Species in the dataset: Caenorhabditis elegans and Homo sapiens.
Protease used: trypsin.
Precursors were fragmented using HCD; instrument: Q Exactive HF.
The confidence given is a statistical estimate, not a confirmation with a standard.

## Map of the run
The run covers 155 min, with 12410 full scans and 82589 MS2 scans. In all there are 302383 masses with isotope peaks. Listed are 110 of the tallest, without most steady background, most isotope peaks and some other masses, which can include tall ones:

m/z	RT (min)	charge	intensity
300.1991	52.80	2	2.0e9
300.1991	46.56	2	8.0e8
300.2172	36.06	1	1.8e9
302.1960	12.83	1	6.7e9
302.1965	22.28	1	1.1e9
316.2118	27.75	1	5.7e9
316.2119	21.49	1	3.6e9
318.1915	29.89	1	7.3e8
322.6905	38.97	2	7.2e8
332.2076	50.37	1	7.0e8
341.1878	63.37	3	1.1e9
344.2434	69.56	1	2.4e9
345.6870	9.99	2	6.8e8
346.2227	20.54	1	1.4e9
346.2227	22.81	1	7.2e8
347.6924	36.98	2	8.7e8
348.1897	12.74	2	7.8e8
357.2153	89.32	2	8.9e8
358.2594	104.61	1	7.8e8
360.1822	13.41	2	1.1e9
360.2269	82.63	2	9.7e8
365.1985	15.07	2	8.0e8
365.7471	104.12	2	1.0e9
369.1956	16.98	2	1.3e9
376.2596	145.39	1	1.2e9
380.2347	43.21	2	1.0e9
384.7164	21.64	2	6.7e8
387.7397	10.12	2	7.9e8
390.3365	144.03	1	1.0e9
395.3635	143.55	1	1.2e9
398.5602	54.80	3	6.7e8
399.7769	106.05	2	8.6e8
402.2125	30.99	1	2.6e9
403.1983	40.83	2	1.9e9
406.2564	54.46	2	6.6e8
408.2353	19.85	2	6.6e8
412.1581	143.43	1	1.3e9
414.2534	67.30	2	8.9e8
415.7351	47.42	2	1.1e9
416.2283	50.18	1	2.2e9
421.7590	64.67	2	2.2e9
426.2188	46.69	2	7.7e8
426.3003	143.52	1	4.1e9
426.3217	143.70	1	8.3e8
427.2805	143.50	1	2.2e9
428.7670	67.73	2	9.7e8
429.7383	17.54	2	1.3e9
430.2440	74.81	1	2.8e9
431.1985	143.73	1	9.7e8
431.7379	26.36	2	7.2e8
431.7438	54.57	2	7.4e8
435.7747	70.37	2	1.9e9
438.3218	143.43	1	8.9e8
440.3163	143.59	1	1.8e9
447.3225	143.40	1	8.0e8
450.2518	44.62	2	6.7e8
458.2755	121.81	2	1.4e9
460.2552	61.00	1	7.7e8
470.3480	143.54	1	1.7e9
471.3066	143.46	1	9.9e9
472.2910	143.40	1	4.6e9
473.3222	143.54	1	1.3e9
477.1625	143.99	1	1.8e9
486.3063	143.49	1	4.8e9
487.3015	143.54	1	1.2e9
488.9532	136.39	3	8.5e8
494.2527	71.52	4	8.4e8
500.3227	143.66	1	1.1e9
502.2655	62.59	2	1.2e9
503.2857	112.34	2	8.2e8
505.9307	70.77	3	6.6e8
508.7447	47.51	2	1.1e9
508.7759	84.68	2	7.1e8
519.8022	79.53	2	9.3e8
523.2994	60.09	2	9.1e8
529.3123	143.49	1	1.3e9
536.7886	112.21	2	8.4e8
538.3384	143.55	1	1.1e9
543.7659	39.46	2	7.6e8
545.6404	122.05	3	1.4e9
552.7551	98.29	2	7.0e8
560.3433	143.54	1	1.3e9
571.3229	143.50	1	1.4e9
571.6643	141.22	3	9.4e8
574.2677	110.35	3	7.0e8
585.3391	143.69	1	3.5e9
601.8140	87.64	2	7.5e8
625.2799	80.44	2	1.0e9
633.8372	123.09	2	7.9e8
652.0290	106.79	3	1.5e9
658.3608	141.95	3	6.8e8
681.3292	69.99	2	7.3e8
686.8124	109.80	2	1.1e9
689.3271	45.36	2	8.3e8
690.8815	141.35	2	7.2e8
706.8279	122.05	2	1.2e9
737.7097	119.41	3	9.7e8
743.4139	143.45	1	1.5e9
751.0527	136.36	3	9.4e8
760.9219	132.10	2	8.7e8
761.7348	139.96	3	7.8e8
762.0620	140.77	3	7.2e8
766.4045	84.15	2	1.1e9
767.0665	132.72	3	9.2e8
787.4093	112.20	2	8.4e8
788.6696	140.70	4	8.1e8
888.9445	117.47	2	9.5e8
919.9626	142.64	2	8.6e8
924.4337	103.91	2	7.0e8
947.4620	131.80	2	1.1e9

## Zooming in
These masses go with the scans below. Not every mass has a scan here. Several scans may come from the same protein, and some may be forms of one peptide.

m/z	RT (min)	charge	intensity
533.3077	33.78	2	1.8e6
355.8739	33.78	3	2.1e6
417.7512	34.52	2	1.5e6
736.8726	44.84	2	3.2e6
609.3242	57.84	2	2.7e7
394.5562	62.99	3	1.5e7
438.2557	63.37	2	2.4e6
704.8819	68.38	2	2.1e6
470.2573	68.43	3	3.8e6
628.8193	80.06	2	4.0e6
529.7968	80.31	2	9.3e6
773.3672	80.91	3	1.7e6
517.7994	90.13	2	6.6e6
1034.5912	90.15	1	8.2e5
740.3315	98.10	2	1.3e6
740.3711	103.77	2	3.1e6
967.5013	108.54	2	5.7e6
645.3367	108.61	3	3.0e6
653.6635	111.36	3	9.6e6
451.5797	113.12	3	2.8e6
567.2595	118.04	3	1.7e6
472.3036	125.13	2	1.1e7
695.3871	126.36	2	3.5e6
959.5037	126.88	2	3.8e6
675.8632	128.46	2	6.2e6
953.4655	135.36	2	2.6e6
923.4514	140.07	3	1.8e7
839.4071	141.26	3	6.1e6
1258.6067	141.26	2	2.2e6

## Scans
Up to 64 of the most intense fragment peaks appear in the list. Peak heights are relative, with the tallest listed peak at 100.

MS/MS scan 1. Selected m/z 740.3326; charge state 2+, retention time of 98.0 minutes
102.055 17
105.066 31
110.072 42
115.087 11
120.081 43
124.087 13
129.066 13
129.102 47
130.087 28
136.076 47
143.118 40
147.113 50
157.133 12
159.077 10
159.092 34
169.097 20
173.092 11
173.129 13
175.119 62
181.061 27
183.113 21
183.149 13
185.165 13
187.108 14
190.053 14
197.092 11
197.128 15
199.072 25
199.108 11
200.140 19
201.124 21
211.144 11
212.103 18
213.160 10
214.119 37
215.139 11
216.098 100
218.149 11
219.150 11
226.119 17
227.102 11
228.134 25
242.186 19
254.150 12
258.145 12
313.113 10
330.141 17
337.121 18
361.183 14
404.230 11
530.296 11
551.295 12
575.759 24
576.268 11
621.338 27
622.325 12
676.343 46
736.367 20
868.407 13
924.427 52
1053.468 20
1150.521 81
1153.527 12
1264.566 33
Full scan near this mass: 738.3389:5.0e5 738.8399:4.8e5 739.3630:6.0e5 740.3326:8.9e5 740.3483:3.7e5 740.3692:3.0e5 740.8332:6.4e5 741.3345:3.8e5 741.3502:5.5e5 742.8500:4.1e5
Fragment annotation:
| m/z | ion |
|---|---|
| 102.055 | imm. E |
| 120.081 | imm. F |
| 175.119 | y(1) |
| 199.072 | b(2)-NH3 |
| 216.098 | b(2) |
| 313.113 | b(3)-NH3 |
| 330.141 | b(3) |
| 361.183 | y(3) |
| 575.759 | y(10)^2 |
| 621.338 | y(5) |
| 736.367 | y(6) |
| 924.427 | y(8) |
| 1053.468 | y(9) |
| 1150.521 | y(10) |
| 1264.566 | y(11) |
Shortlist:
#1 SQNPEGMDFLGER: 0.99
Source protein: Uncharacterized protein R144.12 (R144.12, Q629J5)

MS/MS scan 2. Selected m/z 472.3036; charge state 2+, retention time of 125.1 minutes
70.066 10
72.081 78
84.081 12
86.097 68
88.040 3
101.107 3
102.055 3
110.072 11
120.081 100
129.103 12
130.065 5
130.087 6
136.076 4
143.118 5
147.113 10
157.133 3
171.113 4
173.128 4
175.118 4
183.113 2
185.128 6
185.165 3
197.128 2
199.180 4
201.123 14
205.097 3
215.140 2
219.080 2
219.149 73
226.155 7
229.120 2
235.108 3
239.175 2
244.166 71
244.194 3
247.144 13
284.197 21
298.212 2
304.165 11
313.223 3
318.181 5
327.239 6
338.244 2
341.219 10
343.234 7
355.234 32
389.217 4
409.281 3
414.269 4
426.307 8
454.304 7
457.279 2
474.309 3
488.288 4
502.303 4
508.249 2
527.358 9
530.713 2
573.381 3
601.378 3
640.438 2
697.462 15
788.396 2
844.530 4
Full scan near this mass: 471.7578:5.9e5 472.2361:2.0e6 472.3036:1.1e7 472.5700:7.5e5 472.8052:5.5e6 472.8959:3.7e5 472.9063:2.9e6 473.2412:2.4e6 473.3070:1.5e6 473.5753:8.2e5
Fragment annotation:
| m/z | ion |
|---|---|
| 70.066 | imm. P |
| 72.081 | imm. V |
| 84.081 | imm. K-NH3 |
| 86.097 | imm. L/I |
| 101.107 | imm. K |
| 120.081 | imm. F |
| 129.103 | y(1)-H2O |
| 130.087 | y(1)-NH3 |
| 143.118 | internal GI-CO |
| 147.113 | y(1) |
| 157.133 | internal LA-CO |
| 171.113 | internal GI |
| 185.128 | internal LA |
| 197.128 | internal VP |
| 205.097 | internal FG |
| 219.149 | a(2) |
| 226.155 | y(2)-H2O |
| 244.166 | y(2) |
| 247.144 | b(2) |
| 284.197 | internal GIL |
| 298.212 | internal ILA |
| 304.165 | b(3) |
| 318.181 | internal FGI |
| 343.234 | y(3) |
| 355.234 | internal GILA |
| 414.269 | y(4) |
| 527.358 | y(5) |
| 640.438 | y(6) |
| 697.462 | y(7) |
| 844.530 | y(8) |
Shortlist:
#1 VFGILAVPK: 0.99
Source protein: Nidogen (nid-1, Q93791)

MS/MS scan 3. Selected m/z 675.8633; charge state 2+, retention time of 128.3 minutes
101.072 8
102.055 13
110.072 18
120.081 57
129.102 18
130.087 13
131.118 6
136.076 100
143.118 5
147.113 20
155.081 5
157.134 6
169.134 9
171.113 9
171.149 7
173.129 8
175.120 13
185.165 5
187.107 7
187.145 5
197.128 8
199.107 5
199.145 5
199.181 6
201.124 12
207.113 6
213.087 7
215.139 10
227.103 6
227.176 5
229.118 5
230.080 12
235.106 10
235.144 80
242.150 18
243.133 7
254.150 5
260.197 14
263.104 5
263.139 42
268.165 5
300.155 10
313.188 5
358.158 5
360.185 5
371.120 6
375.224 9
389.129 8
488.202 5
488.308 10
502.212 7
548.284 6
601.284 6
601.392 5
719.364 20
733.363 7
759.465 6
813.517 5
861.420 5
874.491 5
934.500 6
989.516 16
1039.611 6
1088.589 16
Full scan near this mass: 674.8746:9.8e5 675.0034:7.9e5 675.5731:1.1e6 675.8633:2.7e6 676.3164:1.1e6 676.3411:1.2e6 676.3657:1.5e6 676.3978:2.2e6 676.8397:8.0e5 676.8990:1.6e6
Fragment annotation:
| m/z | ion |
|---|---|
| 129.102 | y(1)-H2O |
| 130.087 | y(1)-NH3 |
| 136.076 | imm. Y |
| 147.113 | y(1) |
| 199.181 | internal IL-CO |
| 201.124 | internal LD-CO |
| 227.176 | internal IL |
| 229.118 | internal LD |
| 235.144 | a(2) |
| 260.197 | y(2) |
| 263.139 | b(2) |
| 375.224 | y(3) |
| 389.129 | internal DDSA |
| 488.308 | y(4) |
| 601.392 | y(5) |
| 759.465 | y(7) |
| 874.491 | y(8) |
| 989.516 | y(9) |
| 1088.589 | y(10) |
Shortlist:
#1 VYVDDSAILDLK: 0.99
Source protein: SPRY domain-containing protein 7 (CELE_F18H3.1, Q19577)

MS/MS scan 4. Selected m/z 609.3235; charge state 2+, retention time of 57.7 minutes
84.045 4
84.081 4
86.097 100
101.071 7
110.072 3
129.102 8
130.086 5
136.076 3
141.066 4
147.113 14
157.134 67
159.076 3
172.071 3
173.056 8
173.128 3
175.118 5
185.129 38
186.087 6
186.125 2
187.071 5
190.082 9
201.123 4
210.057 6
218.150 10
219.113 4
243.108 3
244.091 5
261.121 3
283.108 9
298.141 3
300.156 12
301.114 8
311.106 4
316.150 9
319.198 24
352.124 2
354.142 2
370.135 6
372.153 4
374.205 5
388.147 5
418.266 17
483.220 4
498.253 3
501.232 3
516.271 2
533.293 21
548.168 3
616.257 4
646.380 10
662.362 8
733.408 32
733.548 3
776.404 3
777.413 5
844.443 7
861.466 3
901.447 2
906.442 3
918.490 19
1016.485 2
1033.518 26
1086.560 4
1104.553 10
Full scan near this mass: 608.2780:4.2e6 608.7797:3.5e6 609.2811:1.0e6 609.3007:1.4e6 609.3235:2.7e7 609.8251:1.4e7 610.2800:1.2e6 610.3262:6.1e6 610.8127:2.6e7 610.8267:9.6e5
Fragment annotation: no ion series assigned
Shortlist: not identified

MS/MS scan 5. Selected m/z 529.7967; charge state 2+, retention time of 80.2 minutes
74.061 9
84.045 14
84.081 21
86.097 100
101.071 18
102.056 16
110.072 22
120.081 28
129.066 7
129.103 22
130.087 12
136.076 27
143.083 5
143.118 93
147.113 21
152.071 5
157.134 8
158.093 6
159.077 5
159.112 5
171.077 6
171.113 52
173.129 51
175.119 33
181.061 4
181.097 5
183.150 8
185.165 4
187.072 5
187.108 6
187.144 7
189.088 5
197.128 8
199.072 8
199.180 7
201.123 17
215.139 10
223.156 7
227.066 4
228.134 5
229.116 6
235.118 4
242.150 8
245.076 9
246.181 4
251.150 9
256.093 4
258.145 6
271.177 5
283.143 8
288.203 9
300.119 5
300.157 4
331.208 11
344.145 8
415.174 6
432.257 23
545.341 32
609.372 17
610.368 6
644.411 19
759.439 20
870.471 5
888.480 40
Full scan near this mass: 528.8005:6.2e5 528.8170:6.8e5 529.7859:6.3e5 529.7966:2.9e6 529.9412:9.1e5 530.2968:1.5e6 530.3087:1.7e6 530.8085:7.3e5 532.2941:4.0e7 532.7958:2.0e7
Fragment annotation:
| m/z | ion |
|---|---|
| 74.061 | imm. T |
| 84.045 | imm. E-H2O |
| 86.097 | imm. L/I |
| 102.056 | imm. E |
| 143.118 | a(2) |
| 158.093 | y(1)-NH3 |
| 159.077 | internal TG |
| 171.113 | b(2) |
| 175.119 | y(1) |
| 187.144 | internal IT-CO |
| 197.128 | internal IT-H2O |
| 215.139 | internal IT |
| 227.066 | internal ED-H2O |
| 245.076 | internal ED |
| 258.145 | internal TGV |
| 300.157 | b(3) |
| 331.208 | y(3) |
| 344.145 | internal VED |
| 432.257 | y(4) |
| 545.341 | y(5) |
| 644.411 | y(6) |
| 759.439 | y(7) |
| 870.471 | y(8)-H2O |
| 888.480 | y(8) |
Shortlist:
#1 AVEDVITGVR: 0.99
Source protein: SPRY domain-containing protein 7 (CELE_F18H3.1, Q19577)

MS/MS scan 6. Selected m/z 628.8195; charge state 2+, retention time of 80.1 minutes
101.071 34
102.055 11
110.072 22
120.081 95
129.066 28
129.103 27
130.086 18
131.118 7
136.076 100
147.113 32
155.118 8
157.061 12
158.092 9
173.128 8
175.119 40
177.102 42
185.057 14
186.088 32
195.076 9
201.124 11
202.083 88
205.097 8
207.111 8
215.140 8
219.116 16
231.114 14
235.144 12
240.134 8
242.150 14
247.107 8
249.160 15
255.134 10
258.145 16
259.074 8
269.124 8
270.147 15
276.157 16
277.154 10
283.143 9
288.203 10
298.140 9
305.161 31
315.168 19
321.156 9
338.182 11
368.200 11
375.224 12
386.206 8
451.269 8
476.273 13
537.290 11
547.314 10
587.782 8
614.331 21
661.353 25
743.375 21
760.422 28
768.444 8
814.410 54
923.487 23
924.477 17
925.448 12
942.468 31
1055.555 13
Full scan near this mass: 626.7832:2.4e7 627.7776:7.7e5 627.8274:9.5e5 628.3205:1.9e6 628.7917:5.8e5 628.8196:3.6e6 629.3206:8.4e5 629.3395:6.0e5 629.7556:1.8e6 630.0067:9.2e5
Fragment annotation:
| m/z | ion |
|---|---|
| 101.071 | imm. Q |
| 102.055 | imm. E |
| 136.076 | imm. Y |
| 158.092 | y(1)-NH3 |
| 175.119 | y(1) |
| 185.057 | b(2)-NH3 |
| 202.083 | b(2) |
| 298.140 | b(3)-NH3 |
| 315.168 | b(3) |
| 321.156 | y(2)-NH3 |
| 338.182 | y(2) |
| 451.269 | y(3) |
| 614.331 | y(4) |
| 743.375 | y(5) |
| 814.410 | y(6) |
| 925.448 | y(7)-NH3 |
| 942.468 | y(7) |
| 1055.555 | y(8) |
Shortlist:
#1 SNLQAEYLYR: 0.99
Source protein: Probable NADH dehydrogenase [ubiquinone] iron-sulfur protein 8, mitochondrial (ndus-8, Q22619)

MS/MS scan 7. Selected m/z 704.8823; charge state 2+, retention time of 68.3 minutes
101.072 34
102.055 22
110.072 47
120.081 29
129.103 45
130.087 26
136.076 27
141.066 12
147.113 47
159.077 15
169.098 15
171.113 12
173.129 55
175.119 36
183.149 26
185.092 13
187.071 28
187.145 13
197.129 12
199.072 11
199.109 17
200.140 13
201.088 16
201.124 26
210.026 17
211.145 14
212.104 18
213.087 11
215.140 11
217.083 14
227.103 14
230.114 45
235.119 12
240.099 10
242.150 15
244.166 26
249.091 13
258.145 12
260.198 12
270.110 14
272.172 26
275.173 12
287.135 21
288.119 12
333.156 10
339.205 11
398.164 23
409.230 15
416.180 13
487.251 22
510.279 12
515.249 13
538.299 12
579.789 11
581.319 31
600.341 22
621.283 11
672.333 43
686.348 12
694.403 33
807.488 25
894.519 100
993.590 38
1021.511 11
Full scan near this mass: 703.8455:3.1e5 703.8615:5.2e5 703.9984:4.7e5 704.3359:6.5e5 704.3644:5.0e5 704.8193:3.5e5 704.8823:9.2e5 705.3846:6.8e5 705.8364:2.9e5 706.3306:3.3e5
Fragment annotation:
| m/z | ion |
|---|---|
| 101.072 | imm. Q |
| 110.072 | imm. H |
| 159.077 | a(2) |
| 175.119 | y(1) |
| 187.071 | b(2) |
| 270.110 | b(3)-H2O |
| 272.172 | y(2) |
| 288.119 | b(3) |
| 398.164 | b(4)-H2O |
| 409.230 | y(3) |
| 416.180 | b(4) |
| 487.251 | a(5) |
| 510.279 | y(4) |
| 515.249 | b(5) |
| 581.319 | y(5) |
| 694.403 | y(6) |
| 807.488 | y(7) |
| 894.519 | y(8) |
| 993.590 | y(9) |
Shortlist:
#1 ADTQVSLLATHPR: 0.99
Source protein: CUB-like domain-containing protein (CELE_ZK896.5, Q9XUA8)

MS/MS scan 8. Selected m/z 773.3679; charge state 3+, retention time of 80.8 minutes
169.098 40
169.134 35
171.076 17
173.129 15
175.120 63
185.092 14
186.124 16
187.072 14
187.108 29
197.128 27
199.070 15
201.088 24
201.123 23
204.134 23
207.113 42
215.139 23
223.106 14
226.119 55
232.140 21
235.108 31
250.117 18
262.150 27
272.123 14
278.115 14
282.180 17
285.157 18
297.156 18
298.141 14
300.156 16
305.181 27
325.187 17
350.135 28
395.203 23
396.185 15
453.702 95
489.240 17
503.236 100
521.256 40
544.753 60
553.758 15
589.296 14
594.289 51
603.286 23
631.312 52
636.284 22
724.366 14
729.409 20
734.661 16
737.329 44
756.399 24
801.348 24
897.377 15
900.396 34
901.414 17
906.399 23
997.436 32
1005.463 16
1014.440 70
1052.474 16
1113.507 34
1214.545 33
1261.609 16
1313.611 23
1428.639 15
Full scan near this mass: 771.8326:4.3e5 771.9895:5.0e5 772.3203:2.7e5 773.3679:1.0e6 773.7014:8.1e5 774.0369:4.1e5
Fragment annotation:
| m/z | ion |
|---|---|
| 169.134 | a(2) |
| 186.124 | y(2)-H2O |
| 187.108 | y(2)-NH3 |
| 197.128 | b(2) |
| 204.134 | y(2) |
| 297.156 | internal PQA |
| 305.181 | y(3) |
| 325.187 | b(3) |
| 503.236 | b(9)^2 |
| 521.256 | y(5) |
| 594.289 | b(11)-H2O^2 |
| 603.286 | b(11)^2 |
| 636.284 | y(6) |
| 737.329 | y(7) |
| 900.396 | y(8) |
| 997.436 | y(18)^2 |
| 1005.463 | b(9) |
| 1014.440 | y(9) |
| 1052.474 | y(19)-H2O^2 |
| 1113.507 | y(10) |
| 1214.545 | y(11) |
| 1313.611 | y(12) |
| 1428.639 | y(13) |
Shortlist:
#1 VPQAIEDHDVTVNYTDSETGK: 0.99
Source protein: Translocon-associated protein subunit beta (CELE_K08F4.3, Q21352)

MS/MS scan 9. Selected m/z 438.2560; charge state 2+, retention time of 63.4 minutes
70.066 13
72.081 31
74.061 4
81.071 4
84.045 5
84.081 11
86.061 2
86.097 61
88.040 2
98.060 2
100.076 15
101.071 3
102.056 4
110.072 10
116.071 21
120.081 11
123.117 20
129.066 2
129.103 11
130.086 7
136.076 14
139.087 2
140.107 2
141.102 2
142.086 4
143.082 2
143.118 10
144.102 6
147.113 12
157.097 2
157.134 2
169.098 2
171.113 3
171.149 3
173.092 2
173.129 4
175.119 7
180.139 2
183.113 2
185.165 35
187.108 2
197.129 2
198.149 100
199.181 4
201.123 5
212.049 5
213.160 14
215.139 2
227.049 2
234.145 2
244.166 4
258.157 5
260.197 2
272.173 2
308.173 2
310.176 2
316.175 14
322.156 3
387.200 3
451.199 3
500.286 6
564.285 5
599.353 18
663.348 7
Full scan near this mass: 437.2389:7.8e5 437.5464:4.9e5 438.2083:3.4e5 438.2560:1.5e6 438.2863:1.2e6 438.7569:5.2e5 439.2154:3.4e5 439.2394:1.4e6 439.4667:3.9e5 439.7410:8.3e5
Fragment annotation:
| m/z | ion |
|---|---|
| 72.081 | imm. V |
| 84.045 | imm. E-H2O |
| 86.097 | imm. L/I |
| 102.056 | imm. E |
| 175.119 | y(1) |
| 185.165 | a(2) |
| 213.160 | b(2) |
| 258.157 | y(2)-CH4SO |
| 322.156 | y(2) |
| 387.200 | y(3)-CH4SO |
| 451.199 | y(3) |
| 500.286 | y(4)-CH4SO |
| 564.285 | y(4) |
| 599.353 | y(5)-CH4SO |
| 663.348 | y(5) |
Shortlist:
#1 LVVLEM[+15.9949]R: 0.99
Source protein: Proteasome activator complex subunit 3 (psme-3, Q95PZ7)

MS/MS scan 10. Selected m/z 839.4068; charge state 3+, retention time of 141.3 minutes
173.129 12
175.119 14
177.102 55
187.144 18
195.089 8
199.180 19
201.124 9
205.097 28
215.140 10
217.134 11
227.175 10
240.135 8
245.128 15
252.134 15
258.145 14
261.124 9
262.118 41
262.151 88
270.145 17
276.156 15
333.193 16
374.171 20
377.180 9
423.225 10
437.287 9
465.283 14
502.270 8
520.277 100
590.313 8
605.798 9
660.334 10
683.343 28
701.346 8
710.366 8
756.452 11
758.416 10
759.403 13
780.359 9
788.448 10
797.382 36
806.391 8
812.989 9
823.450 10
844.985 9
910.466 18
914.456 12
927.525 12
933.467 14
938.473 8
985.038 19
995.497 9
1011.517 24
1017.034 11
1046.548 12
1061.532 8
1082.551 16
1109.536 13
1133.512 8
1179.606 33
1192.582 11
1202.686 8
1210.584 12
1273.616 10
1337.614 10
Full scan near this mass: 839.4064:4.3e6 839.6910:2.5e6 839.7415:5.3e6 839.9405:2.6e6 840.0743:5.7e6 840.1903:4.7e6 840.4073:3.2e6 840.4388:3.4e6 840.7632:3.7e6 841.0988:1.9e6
Fragment annotation:
| m/z | ion |
|---|---|
| 177.102 | a(2) |
| 187.144 | internal TI-CO |
| 195.089 | internal GH |
| 205.097 | b(2) |
| 215.140 | internal TI |
| 217.134 | internal PF-CO |
| 245.128 | internal PF |
| 252.134 | internal PAT-H2O |
| 258.145 | y(2)-H2O |
| 261.124 | internal YP |
| 262.118 | b(3) |
| 270.145 | internal PAT |
| 276.156 | y(2) |
| 374.171 | internal PFE |
| 423.225 | y(3) |
| 502.270 | y(4)-H2O |
| 520.277 | y(4) |
| 590.313 | y(10)^2 |
| 660.334 | internal PATINY |
| 683.343 | y(5) |
| 780.359 | y(6)-NH3 |
| 797.382 | y(6) |
| 910.466 | y(7) |
| 914.456 | b(9) |
| 1011.517 | y(8) |
| 1061.532 | b(10) |
| 1082.551 | y(9) |
| 1179.606 | y(10) |
| 1337.614 | b(12) |
Shortlist:
#1 GFGVM[+15.9949]LGHVFM[+15.9949]EPATINYPFEK: 0.99
Source protein: Probable NADH dehydrogenase [ubiquinone] iron-sulfur protein 8, mitochondrial (ndus-8, Q22619)

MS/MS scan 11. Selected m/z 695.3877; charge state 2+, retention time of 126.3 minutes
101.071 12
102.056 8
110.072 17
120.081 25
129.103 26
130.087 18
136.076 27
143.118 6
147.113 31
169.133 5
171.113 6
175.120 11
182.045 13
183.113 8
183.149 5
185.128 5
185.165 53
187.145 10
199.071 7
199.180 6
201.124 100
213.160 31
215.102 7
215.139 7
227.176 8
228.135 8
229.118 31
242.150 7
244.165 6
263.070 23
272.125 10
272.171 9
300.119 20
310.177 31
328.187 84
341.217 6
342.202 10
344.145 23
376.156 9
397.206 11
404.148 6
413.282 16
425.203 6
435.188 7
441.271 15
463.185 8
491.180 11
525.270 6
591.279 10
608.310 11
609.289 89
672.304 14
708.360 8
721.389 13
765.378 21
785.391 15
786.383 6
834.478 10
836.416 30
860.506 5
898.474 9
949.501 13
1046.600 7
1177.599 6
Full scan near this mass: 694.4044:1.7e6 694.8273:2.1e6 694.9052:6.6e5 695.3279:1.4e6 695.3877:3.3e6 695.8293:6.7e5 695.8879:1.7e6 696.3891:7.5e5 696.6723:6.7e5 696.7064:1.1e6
Fragment annotation:
| m/z | ion |
|---|---|
| 129.103 | y(1)-H2O |
| 130.087 | y(1)-NH3 |
| 136.076 | imm. Y |
| 147.113 | y(1) |
| 185.128 | internal IA |
| 185.165 | a(2) |
| 199.180 | internal II-CO |
| 213.160 | b(2) |
| 215.102 | internal VD |
| 227.176 | internal II |
| 228.135 | internal AGV |
| 242.150 | internal IAG |
| 300.119 | internal PSD |
| 310.177 | y(2) |
| 328.187 | b(3) |
| 341.217 | internal IAGV |
| 342.202 | internal DII |
| 425.203 | y(3) |
| 441.271 | b(4) |
| 463.185 | internal PSDY |
| 591.279 | y(5)-H2O |
| 609.289 | y(5) |
| 708.360 | y(6) |
| 765.378 | y(7) |
| 836.416 | y(8) |
| 949.501 | y(9) |
Shortlist:
#1 LVDIIAGVPSDYK: 0.99
Source protein: Elongator complex protein 3 (elpc-3, Q23651)
Probably co-isolated: DLDM[+15.9949]LLM[+15.9949]QSYK (2+), giving b(2) 229.118, b(3) 344.145, y(3) 397.206, b(4) 491.180, y(4) 525.270, y(5) 672.304, y(6) 785.391, y(7) 898.474

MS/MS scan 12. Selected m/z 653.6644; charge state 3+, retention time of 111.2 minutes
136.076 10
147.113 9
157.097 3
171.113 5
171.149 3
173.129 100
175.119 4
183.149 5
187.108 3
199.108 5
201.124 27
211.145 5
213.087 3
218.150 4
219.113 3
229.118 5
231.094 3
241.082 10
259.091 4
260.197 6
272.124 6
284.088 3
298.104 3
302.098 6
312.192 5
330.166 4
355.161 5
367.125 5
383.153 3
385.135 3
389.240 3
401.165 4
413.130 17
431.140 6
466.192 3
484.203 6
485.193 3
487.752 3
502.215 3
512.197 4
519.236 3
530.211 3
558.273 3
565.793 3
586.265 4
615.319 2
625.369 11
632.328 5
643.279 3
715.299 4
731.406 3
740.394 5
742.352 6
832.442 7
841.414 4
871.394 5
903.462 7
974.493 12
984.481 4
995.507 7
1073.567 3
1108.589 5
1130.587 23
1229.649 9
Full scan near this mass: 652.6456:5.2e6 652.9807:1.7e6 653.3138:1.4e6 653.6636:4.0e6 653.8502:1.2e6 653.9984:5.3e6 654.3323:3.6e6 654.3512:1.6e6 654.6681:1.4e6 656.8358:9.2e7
Fragment annotation:
| m/z | ion |
|---|---|
| 136.076 | imm. Y |
| 147.113 | y(1) |
| 157.097 | internal VG |
| 171.113 | internal VA |
| 173.129 | a(2) |
| 201.124 | b(2) |
| 229.118 | internal VE |
| 241.082 | internal EE-H2O |
| 259.091 | internal EE |
| 260.197 | y(2) |
| 272.124 | internal GDV |
| 284.088 | internal EGD-H2O |
| 302.098 | internal EGD |
| 330.166 | b(3) |
| 389.240 | y(3) |
| 401.165 | internal EGDV |
| 431.140 | internal EEGD |
| 487.752 | y(8)^2 |
| 565.793 | y(10)^2 |
| 625.369 | y(5) |
| 740.394 | y(6) |
| 903.462 | y(7) |
| 974.493 | y(8) |
| 1073.567 | y(9) |
| 1130.587 | y(10) |
| 1229.649 | y(11) |
Shortlist:
#1 TVEEGDVVGVAYDHVELK: 0.99
Source protein: SPRY domain-containing protein 7 (CELE_F18H3.1, Q19577)

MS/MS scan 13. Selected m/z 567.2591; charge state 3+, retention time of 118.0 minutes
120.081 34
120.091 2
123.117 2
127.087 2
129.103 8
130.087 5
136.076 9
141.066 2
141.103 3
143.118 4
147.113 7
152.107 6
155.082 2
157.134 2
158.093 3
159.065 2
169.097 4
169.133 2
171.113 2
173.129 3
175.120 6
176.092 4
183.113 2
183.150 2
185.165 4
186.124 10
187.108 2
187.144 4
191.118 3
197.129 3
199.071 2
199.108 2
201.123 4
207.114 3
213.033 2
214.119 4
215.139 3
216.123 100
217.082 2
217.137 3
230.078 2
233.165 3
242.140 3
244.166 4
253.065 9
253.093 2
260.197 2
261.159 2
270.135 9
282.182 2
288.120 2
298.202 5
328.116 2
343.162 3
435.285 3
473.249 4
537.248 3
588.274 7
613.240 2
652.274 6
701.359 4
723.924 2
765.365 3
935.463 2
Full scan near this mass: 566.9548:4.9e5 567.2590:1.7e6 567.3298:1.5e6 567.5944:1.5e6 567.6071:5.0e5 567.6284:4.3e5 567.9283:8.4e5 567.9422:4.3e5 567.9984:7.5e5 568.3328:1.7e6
Fragment annotation:
| m/z | ion |
|---|---|
| 120.081 | imm. F |
| 158.093 | y(1)-NH3 |
| 175.120 | y(1) |
| 186.124 | a(2) |
| 214.119 | b(2) |
| 288.120 | internal SEA |
| 343.162 | b(3) |
| 473.249 | y(4)-CH4SO |
| 537.248 | y(4) |
| 588.274 | y(5)-CH4SO |
| 652.274 | y(5) |
| 701.359 | y(6)-CH4SO |
| 765.365 | y(6) |
| 935.463 | y(8)-CH4SO |
Shortlist:
#1 NVESEAASFLDQM[+15.9949]SR: 0.90
Source protein: Proteasome activator complex subunit 3 (psme-3, Q95PZ7)

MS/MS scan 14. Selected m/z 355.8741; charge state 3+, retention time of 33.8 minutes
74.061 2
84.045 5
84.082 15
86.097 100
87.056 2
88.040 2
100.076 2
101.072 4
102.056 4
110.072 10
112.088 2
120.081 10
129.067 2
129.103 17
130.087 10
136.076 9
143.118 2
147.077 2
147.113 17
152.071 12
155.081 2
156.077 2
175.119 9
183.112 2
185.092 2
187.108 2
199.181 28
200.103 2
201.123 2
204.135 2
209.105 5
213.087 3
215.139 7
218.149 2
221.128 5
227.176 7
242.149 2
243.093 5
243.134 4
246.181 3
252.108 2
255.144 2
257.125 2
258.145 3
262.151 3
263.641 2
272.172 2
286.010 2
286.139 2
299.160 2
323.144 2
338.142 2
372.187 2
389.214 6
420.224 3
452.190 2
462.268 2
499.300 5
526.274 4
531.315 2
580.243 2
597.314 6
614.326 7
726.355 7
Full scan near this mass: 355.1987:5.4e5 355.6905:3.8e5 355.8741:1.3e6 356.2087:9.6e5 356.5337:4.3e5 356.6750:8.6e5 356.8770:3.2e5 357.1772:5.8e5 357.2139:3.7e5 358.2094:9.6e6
Fragment annotation:
| m/z | ion |
|---|---|
| 74.061 | y(1)^2 |
| 84.045 | imm. E-H2O |
| 84.082 | imm. K-NH3 |
| 86.097 | imm. L/I |
| 87.056 | imm. N |
| 101.072 | imm. Q |
| 102.056 | imm. E |
| 110.072 | imm. H |
| 129.103 | y(1)-H2O |
| 130.087 | y(1)-NH3 |
| 147.113 | y(1) |
| 199.181 | a(2) |
| 209.105 | internal AH |
| 215.139 | internal IE-CO |
| 227.176 | b(2) |
| 243.134 | internal IE |
| 252.108 | internal HN |
| 258.145 | y(2)-NH3 |
| 263.641 | y(4)^2 |
| 299.160 | y(5)^2 |
| 372.187 | y(3)-NH3 |
| 389.214 | y(3) |
| 420.224 | y(7)^2 |
| 452.190 | internal EAHN |
| 526.274 | y(4) |
| 597.314 | y(5) |
| 726.355 | y(6) |
Shortlist:
#1 LLIEAHNQK: 0.99
Source protein: Elongator complex protein 3 (elpc-3, Q23651)

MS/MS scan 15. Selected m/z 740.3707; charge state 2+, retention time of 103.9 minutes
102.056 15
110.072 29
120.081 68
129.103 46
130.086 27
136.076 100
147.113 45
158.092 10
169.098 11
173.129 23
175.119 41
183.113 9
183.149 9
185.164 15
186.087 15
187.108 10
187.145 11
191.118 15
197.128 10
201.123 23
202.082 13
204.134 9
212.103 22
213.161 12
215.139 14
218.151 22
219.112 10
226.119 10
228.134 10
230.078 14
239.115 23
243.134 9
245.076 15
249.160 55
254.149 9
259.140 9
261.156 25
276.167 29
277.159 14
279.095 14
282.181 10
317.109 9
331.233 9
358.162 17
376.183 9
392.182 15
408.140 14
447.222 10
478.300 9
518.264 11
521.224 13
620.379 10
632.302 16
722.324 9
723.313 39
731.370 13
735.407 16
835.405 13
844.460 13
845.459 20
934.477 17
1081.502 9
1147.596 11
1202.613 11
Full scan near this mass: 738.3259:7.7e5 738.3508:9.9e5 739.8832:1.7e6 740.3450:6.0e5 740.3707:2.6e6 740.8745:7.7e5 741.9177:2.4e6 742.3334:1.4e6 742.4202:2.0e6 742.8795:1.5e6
Fragment annotation:
| m/z | ion |
|---|---|
| 120.081 | imm. F |
| 129.103 | y(1)-H2O |
| 130.086 | y(1)-NH3 |
| 147.113 | y(1) |
| 173.129 | a(2) |
| 183.113 | b(2)-H2O |
| 201.123 | b(2) |
| 218.151 | y(2) |
| 317.109 | internal SND |
| 331.233 | y(3) |
| 478.300 | y(4) |
| 620.379 | y(6) |
| 731.370 | precursor-H2O^2 |
| 735.407 | y(7) |
Shortlist:
#1 LSNDSDIDAAFIAK: 0.99
Source protein: Serine/threonine-protein phosphatase 4 regulatory subunit 1 (ppfr-1, G5ECH5)
Probably co-isolated: IYDEILVNAADNK (2+), giving y(2) 261.156, y(3) 376.183, b(3) 392.182, y(4) 447.222, b(4) 521.224, y(6) 632.302

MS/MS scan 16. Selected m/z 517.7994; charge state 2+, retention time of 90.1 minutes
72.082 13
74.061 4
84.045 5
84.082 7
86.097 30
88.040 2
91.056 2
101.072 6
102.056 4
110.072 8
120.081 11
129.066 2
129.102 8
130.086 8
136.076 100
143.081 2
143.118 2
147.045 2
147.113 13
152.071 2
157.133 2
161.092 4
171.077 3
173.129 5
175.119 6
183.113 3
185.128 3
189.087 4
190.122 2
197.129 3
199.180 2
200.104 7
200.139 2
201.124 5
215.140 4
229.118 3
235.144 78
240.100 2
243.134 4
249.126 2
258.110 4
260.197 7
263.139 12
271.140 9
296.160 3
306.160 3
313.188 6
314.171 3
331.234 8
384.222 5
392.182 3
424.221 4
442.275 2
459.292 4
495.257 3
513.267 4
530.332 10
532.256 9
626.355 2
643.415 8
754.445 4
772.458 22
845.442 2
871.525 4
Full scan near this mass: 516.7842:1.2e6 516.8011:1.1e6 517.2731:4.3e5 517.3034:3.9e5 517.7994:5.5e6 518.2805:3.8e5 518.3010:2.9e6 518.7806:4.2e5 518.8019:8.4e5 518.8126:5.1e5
Fragment annotation:
| m/z | ion |
|---|---|
| 72.082 | imm. V |
| 84.045 | imm. E-H2O |
| 84.082 | imm. K-NH3 |
| 86.097 | imm. L/I |
| 101.072 | imm. Q |
| 102.056 | imm. E |
| 129.102 | y(1)-H2O |
| 130.086 | y(1)-NH3 |
| 136.076 | imm. Y |
| 147.113 | y(1) |
| 157.133 | internal LA-CO |
| 185.128 | internal LA |
| 200.104 | internal AQ |
| 201.124 | internal VE-CO |
| 215.140 | internal EL-CO |
| 229.118 | internal VE |
| 235.144 | a(2) |
| 243.134 | internal EL |
| 260.197 | y(2) |
| 263.139 | b(2) |
| 271.140 | internal AQA |
| 296.160 | internal ELA-H2O |
| 313.188 | internal LAQ |
| 314.171 | internal ELA |
| 331.234 | y(3) |
| 384.222 | internal LAQA |
| 392.182 | b(3) |
| 459.292 | y(4) |
| 530.332 | y(5) |
| 643.415 | y(6) |
| 754.445 | y(7)-H2O |
| 772.458 | y(7) |
| 871.525 | y(8) |
Shortlist:
#1 YVELAQALK: 0.99
Source protein: Probable protein disulfide-isomerase A4 (C14B9.2, P34329)

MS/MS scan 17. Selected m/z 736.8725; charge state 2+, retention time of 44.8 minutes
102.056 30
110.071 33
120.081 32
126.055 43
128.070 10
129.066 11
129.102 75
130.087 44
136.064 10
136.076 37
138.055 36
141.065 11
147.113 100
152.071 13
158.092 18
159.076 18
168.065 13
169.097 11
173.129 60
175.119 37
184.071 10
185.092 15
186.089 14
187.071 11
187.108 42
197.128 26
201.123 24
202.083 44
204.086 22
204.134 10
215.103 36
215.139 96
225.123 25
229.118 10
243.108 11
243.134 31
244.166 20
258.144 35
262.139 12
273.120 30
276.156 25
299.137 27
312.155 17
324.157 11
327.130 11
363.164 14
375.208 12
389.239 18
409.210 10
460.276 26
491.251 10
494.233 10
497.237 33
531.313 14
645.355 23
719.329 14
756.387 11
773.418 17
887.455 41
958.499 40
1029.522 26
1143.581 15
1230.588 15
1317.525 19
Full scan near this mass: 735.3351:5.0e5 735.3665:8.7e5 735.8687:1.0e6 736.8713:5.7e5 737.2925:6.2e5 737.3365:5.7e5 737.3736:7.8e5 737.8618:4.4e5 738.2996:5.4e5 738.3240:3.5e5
Fragment annotation:
| m/z | ion |
|---|---|
| 102.056 | a(1) |
| 129.102 | y(1)-H2O |
| 130.087 | y(1)-NH3 |
| 147.113 | y(1) |
| 158.092 | internal NA-CO |
| 173.129 | internal LS-CO |
| 184.071 | internal SN-H2O |
| 186.089 | internal NA |
| 201.123 | internal LS |
| 202.083 | internal SN |
| 215.139 | a(2) |
| 225.123 | b(2)-H2O |
| 243.108 | internal NQ |
| 243.134 | b(2) |
| 258.144 | y(2)-H2O |
| 273.120 | internal SNA |
| 276.156 | y(2) |
| 312.155 | b(3)-H2O |
| 389.239 | y(3) |
| 460.276 | y(4) |
| 497.237 | b(5)-H2O |
| 531.313 | y(5) |
| 645.355 | y(6) |
| 756.387 | y(7)-NH3 |
| 773.418 | y(7) |
| 887.455 | y(8) |
| 958.499 | y(9) |
| 1029.522 | y(10) |
| 1143.581 | y(11) |
| 1230.588 | y(12) |
Shortlist:
#1 ELSNAANQNAALEK: 0.99
Source protein: Transcription factor CBF/NF-Y/archaeal histone domain-containing protein (pole-4, Q9NAC5)

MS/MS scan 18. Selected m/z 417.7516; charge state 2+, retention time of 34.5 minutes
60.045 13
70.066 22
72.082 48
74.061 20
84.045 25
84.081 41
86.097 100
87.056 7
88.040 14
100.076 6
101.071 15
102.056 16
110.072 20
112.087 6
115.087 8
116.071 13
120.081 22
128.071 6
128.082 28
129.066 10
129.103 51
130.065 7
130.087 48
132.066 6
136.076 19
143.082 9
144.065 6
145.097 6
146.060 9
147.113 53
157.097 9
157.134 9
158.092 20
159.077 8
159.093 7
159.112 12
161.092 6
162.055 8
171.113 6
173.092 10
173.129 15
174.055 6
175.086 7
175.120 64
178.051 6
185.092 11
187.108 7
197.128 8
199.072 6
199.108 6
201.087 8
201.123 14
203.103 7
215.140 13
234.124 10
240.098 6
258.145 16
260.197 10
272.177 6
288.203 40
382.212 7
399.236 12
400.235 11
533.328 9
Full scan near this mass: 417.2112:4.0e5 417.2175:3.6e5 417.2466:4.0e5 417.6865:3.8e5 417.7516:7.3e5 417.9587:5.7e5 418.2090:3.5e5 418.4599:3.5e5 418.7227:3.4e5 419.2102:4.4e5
Fragment annotation:
| m/z | ion |
|---|---|
| 72.082 | imm. V |
| 74.061 | a(1) |
| 84.081 | imm. K-NH3 |
| 86.097 | imm. L/I |
| 129.103 | y(1)-H2O |
| 130.087 | y(1)-NH3 |
| 147.113 | y(1) |
| 185.092 | b(2)-H2O |
| 203.103 | b(2) |
| 260.197 | y(2) |
| 533.328 | y(5) |
Shortlist:
#1 TTVTATIK: 0.60
Source protein: Gem-associated protein 7 (C24H11.5, A7LPI7), if the peptide is right

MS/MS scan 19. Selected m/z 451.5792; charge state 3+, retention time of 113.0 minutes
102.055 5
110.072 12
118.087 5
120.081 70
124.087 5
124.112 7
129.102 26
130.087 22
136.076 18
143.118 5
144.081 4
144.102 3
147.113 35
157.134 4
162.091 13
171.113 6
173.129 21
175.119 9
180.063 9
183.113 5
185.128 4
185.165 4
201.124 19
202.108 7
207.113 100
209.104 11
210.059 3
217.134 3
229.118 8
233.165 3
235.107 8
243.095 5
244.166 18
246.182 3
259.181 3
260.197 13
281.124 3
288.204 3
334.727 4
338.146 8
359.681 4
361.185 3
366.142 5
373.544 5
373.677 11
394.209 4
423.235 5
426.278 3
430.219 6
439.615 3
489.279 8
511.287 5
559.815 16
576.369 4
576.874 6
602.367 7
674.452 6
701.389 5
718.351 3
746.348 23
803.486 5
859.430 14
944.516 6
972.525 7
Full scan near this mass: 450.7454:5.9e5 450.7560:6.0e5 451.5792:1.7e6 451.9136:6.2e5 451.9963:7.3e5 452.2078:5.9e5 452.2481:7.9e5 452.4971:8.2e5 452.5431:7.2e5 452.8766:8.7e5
Fragment annotation:
| m/z | ion |
|---|---|
| 102.055 | imm. E |
| 120.081 | imm. F |
| 129.102 | y(1)-H2O |
| 130.087 | y(1)-NH3 |
| 147.113 | y(1) |
| 207.113 | a(2) |
| 235.107 | b(2) |
| 260.197 | y(2) |
| 373.544 | y(9)^3 |
| 511.287 | y(8)^2 |
| 559.815 | y(9)^2 |
| 746.348 | internal PTDRFE |
Shortlist:
#1 SFPTDRFEILK: 0.90
Source protein: Translocon-associated protein subunit beta (CELE_K08F4.3, Q21352)

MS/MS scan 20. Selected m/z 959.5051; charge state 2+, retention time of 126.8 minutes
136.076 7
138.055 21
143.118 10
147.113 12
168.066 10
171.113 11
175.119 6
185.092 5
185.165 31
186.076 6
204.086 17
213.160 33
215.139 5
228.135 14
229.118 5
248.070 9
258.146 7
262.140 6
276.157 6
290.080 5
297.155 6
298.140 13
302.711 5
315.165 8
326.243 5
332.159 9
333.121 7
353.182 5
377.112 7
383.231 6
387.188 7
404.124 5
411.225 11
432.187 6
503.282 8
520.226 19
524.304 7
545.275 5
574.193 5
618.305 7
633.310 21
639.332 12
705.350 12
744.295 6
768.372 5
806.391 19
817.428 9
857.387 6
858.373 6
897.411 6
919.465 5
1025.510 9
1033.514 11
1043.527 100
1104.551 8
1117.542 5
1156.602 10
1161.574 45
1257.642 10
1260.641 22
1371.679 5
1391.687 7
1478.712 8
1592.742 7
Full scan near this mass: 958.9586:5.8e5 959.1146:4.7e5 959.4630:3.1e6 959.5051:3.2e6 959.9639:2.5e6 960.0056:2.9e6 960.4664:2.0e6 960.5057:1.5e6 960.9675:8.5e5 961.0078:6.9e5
Fragment annotation:
| m/z | ion |
|---|---|
| 147.113 | y(1) |
| 185.165 | a(2) |
| 213.160 | b(2) |
| 228.135 | internal VGA |
| 262.140 | y(2) |
| 297.155 | internal LNS-H2O |
| 315.165 | internal LNS |
| 326.243 | b(3) |
| 333.121 | internal NSM |
| 432.187 | internal NSMV |
| 503.282 | y(4) |
| 618.305 | y(5) |
| 806.391 | y(7) |
| 919.465 | y(8) |
| 1033.514 | y(9) |
| 1104.551 | y(10) |
| 1161.574 | y(11) |
| 1260.641 | y(12) |
| 1391.687 | y(13) |
| 1478.712 | y(14) |
| 1592.742 | y(15) |
Shortlist:
#1 VILNSMVGANITSDQLDK: 0.99
Source protein: EF-hand domain-containing protein (chpf-1, Q23643)
Probably co-isolated: GISC[+57.0215]ENTIPEAILDEEK (2+), giving b(2) 171.113, b(3) 258.146, y(2) 276.157, y(4) 520.226, y(5) 633.310, y(7) 817.428, y(9) 1043.527, y(10) 1156.602

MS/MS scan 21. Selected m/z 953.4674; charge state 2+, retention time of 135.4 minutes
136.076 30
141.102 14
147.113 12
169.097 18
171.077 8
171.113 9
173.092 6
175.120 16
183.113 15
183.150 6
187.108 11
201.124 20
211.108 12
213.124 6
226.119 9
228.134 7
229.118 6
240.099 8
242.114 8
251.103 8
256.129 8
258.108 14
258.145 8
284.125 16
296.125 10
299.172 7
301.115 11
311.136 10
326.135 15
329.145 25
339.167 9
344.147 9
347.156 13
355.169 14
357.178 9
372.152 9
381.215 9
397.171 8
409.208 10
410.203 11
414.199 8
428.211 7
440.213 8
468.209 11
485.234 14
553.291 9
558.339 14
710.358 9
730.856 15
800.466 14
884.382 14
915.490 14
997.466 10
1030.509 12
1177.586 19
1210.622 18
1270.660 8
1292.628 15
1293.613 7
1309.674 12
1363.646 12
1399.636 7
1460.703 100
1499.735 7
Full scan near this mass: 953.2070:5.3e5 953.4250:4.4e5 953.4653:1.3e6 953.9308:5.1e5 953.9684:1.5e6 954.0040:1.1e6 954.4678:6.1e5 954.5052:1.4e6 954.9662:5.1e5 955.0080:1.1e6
Fragment annotation:
| m/z | ion |
|---|---|
| 169.097 | b(2)-H2O |
| 175.120 | y(1) |
| 187.108 | b(2) |
| 256.129 | b(3)-H2O |
| 284.125 | internal PAD |
| 311.136 | internal EAQ-H2O |
| 329.145 | internal EAQ |
| 344.147 | internal DDL |
| 347.156 | internal SSTA |
| 357.178 | b(4)-H2O |
| 428.211 | b(5)-H2O |
| 558.339 | y(5) |
| 730.856 | y(13)^2 |
| 800.466 | y(7) |
| 915.490 | y(8) |
| 1030.509 | y(9) |
| 1177.586 | y(10) |
| 1292.628 | y(11) |
| 1363.646 | y(12) |
| 1460.703 | y(13) |
Shortlist:
#1 VSSTAPADFDDLEAQLAR: 0.99
Source protein: Charged multivesicular body protein 2b (C01A2.4, O02208)

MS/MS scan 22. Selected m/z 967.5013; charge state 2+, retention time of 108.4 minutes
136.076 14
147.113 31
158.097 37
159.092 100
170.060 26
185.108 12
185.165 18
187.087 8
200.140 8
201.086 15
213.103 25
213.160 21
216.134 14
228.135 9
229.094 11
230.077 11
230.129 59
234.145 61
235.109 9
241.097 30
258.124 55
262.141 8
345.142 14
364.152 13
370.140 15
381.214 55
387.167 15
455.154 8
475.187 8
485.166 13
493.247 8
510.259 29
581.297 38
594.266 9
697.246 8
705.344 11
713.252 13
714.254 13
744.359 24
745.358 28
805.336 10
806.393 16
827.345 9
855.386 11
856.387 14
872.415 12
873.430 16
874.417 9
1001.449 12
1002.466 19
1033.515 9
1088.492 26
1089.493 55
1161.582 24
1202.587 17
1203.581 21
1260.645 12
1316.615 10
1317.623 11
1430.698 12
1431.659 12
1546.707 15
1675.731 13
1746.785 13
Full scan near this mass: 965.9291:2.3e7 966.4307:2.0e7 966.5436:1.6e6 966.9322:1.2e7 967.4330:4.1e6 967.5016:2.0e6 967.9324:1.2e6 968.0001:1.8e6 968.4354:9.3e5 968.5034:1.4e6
Relative to scan 20, the neutral mass is about 15.99 Da heavier. Shared peaks include scan 20's b(2), y(1), y(2), y(7), y(9), y(11) and y(12).
Fragment annotation:
| m/z | ion |
|---|---|
| 147.113 | y(1) |
| 185.165 | a(2) |
| 213.160 | b(2) |
| 262.141 | y(2) |
| 581.297 | y(11)^2 |
| 705.344 | y(6) |
| 806.393 | y(7) |
| 1033.515 | y(9) |
| 1161.582 | y(11) |
| 1260.645 | y(12) |
Shortlist:
#1 VILNSM[+15.9949]VGANITSDQLDK: 0.90
Source protein: EF-hand domain-containing protein (chpf-1, Q23643)
Probably co-isolated: WAEDNNLSEQYAEFSK (2+), giving y(2) 234.145, b(2) 258.124, y(3) 381.214, b(3) 387.167, y(4) 510.259, y(6) 744.359, y(7) 872.415, y(9) 1088.492

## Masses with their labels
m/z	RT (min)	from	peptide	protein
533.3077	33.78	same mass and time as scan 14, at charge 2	LLIEAHNQK	elpc-3
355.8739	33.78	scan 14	LLIEAHNQK	elpc-3
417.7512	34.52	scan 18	TTVTATIK (uncertain)	C24H11.5, if the peptide is right
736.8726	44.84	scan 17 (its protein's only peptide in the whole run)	ELSNAANQNAALEK	pole-4 (rests on one peptide)
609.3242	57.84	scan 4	unknown	-
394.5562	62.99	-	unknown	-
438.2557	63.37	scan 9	LVVLEM[+15.9949]R	psme-3
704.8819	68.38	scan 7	ADTQVSLLATHPR	CUB-like domain-containing protein (Q9XUA8)
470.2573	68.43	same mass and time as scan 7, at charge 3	ADTQVSLLATHPR	CUB-like domain-containing protein (Q9XUA8)
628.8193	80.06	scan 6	SNLQAEYLYR	ndus-8
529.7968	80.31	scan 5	AVEDVITGVR	SPRY domain-containing protein 7 (Q19577)
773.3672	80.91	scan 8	VPQAIEDHDVTVNYTDSETGK	Translocon-associated protein subunit beta (Q21352)
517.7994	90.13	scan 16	YVELAQALK	C14B9.2
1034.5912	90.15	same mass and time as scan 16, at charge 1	YVELAQALK	C14B9.2
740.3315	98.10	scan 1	SQNPEGMDFLGER	R144.12
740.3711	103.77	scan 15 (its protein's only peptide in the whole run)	LSNDSDIDAAFIAK	ppfr-1 (rests on one peptide)
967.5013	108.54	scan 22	VILNSM[+15.9949]VGANITSDQLDK	chpf-1
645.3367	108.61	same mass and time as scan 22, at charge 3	VILNSM[+15.9949]VGANITSDQLDK	chpf-1
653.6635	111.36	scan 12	TVEEGDVVGVAYDHVELK	SPRY domain-containing protein 7 (Q19577)
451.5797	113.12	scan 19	SFPTDRFEILK	Translocon-associated protein subunit beta (Q21352)
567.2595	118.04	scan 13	NVESEAASFLDQM[+15.9949]SR	psme-3
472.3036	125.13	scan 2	VFGILAVPK	nid-1
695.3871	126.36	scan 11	LVDIIAGVPSDYK	elpc-3
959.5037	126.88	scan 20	VILNSMVGANITSDQLDK	chpf-1
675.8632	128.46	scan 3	VYVDDSAILDLK	SPRY domain-containing protein 7 (Q19577)
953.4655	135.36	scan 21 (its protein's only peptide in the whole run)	VSSTAPADFDDLEAQLAR	C01A2.4 (rests on one peptide)
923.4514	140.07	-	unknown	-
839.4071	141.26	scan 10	GFGVM[+15.9949]LGHVFM[+15.9949]EPATINYPFEK	ndus-8
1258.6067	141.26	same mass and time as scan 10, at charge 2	GFGVM[+15.9949]LGHVFM[+15.9949]EPATINYPFEK	ndus-8

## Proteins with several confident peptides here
- Scans 3, 5 and 12: 3 peptides of SPRY domain-containing protein 7 (CELE_F18H3.1, Q19577). These scans cover residues 130-147, 154-163 and 170-181 of its 203 residues.
- Scans 6 and 10: 2 peptides of Probable NADH dehydrogenase [ubiquinone] iron-sulfur protein 8, mitochondrial (ndus-8, Q22619). These scans cover residues 69-90 and 203-212 of its 212 residues.
- Scans 8 and 19: 2 peptides of Translocon-associated protein subunit beta (CELE_K08F4.3, Q21352). These scans cover residues 61-71 and 97-117 of its 182 residues.
- Scans 9 and 13: 2 peptides of Proteasome activator complex subunit 3 (psme-3, Q95PZ7). These scans cover residues 161-175 and 213-219 of its 248 residues.
- Scans 11 and 14: 2 peptides of Elongator complex protein 3 (elpc-3, Q23651). These scans cover residues 21-29 and 53-65 of its 547 residues.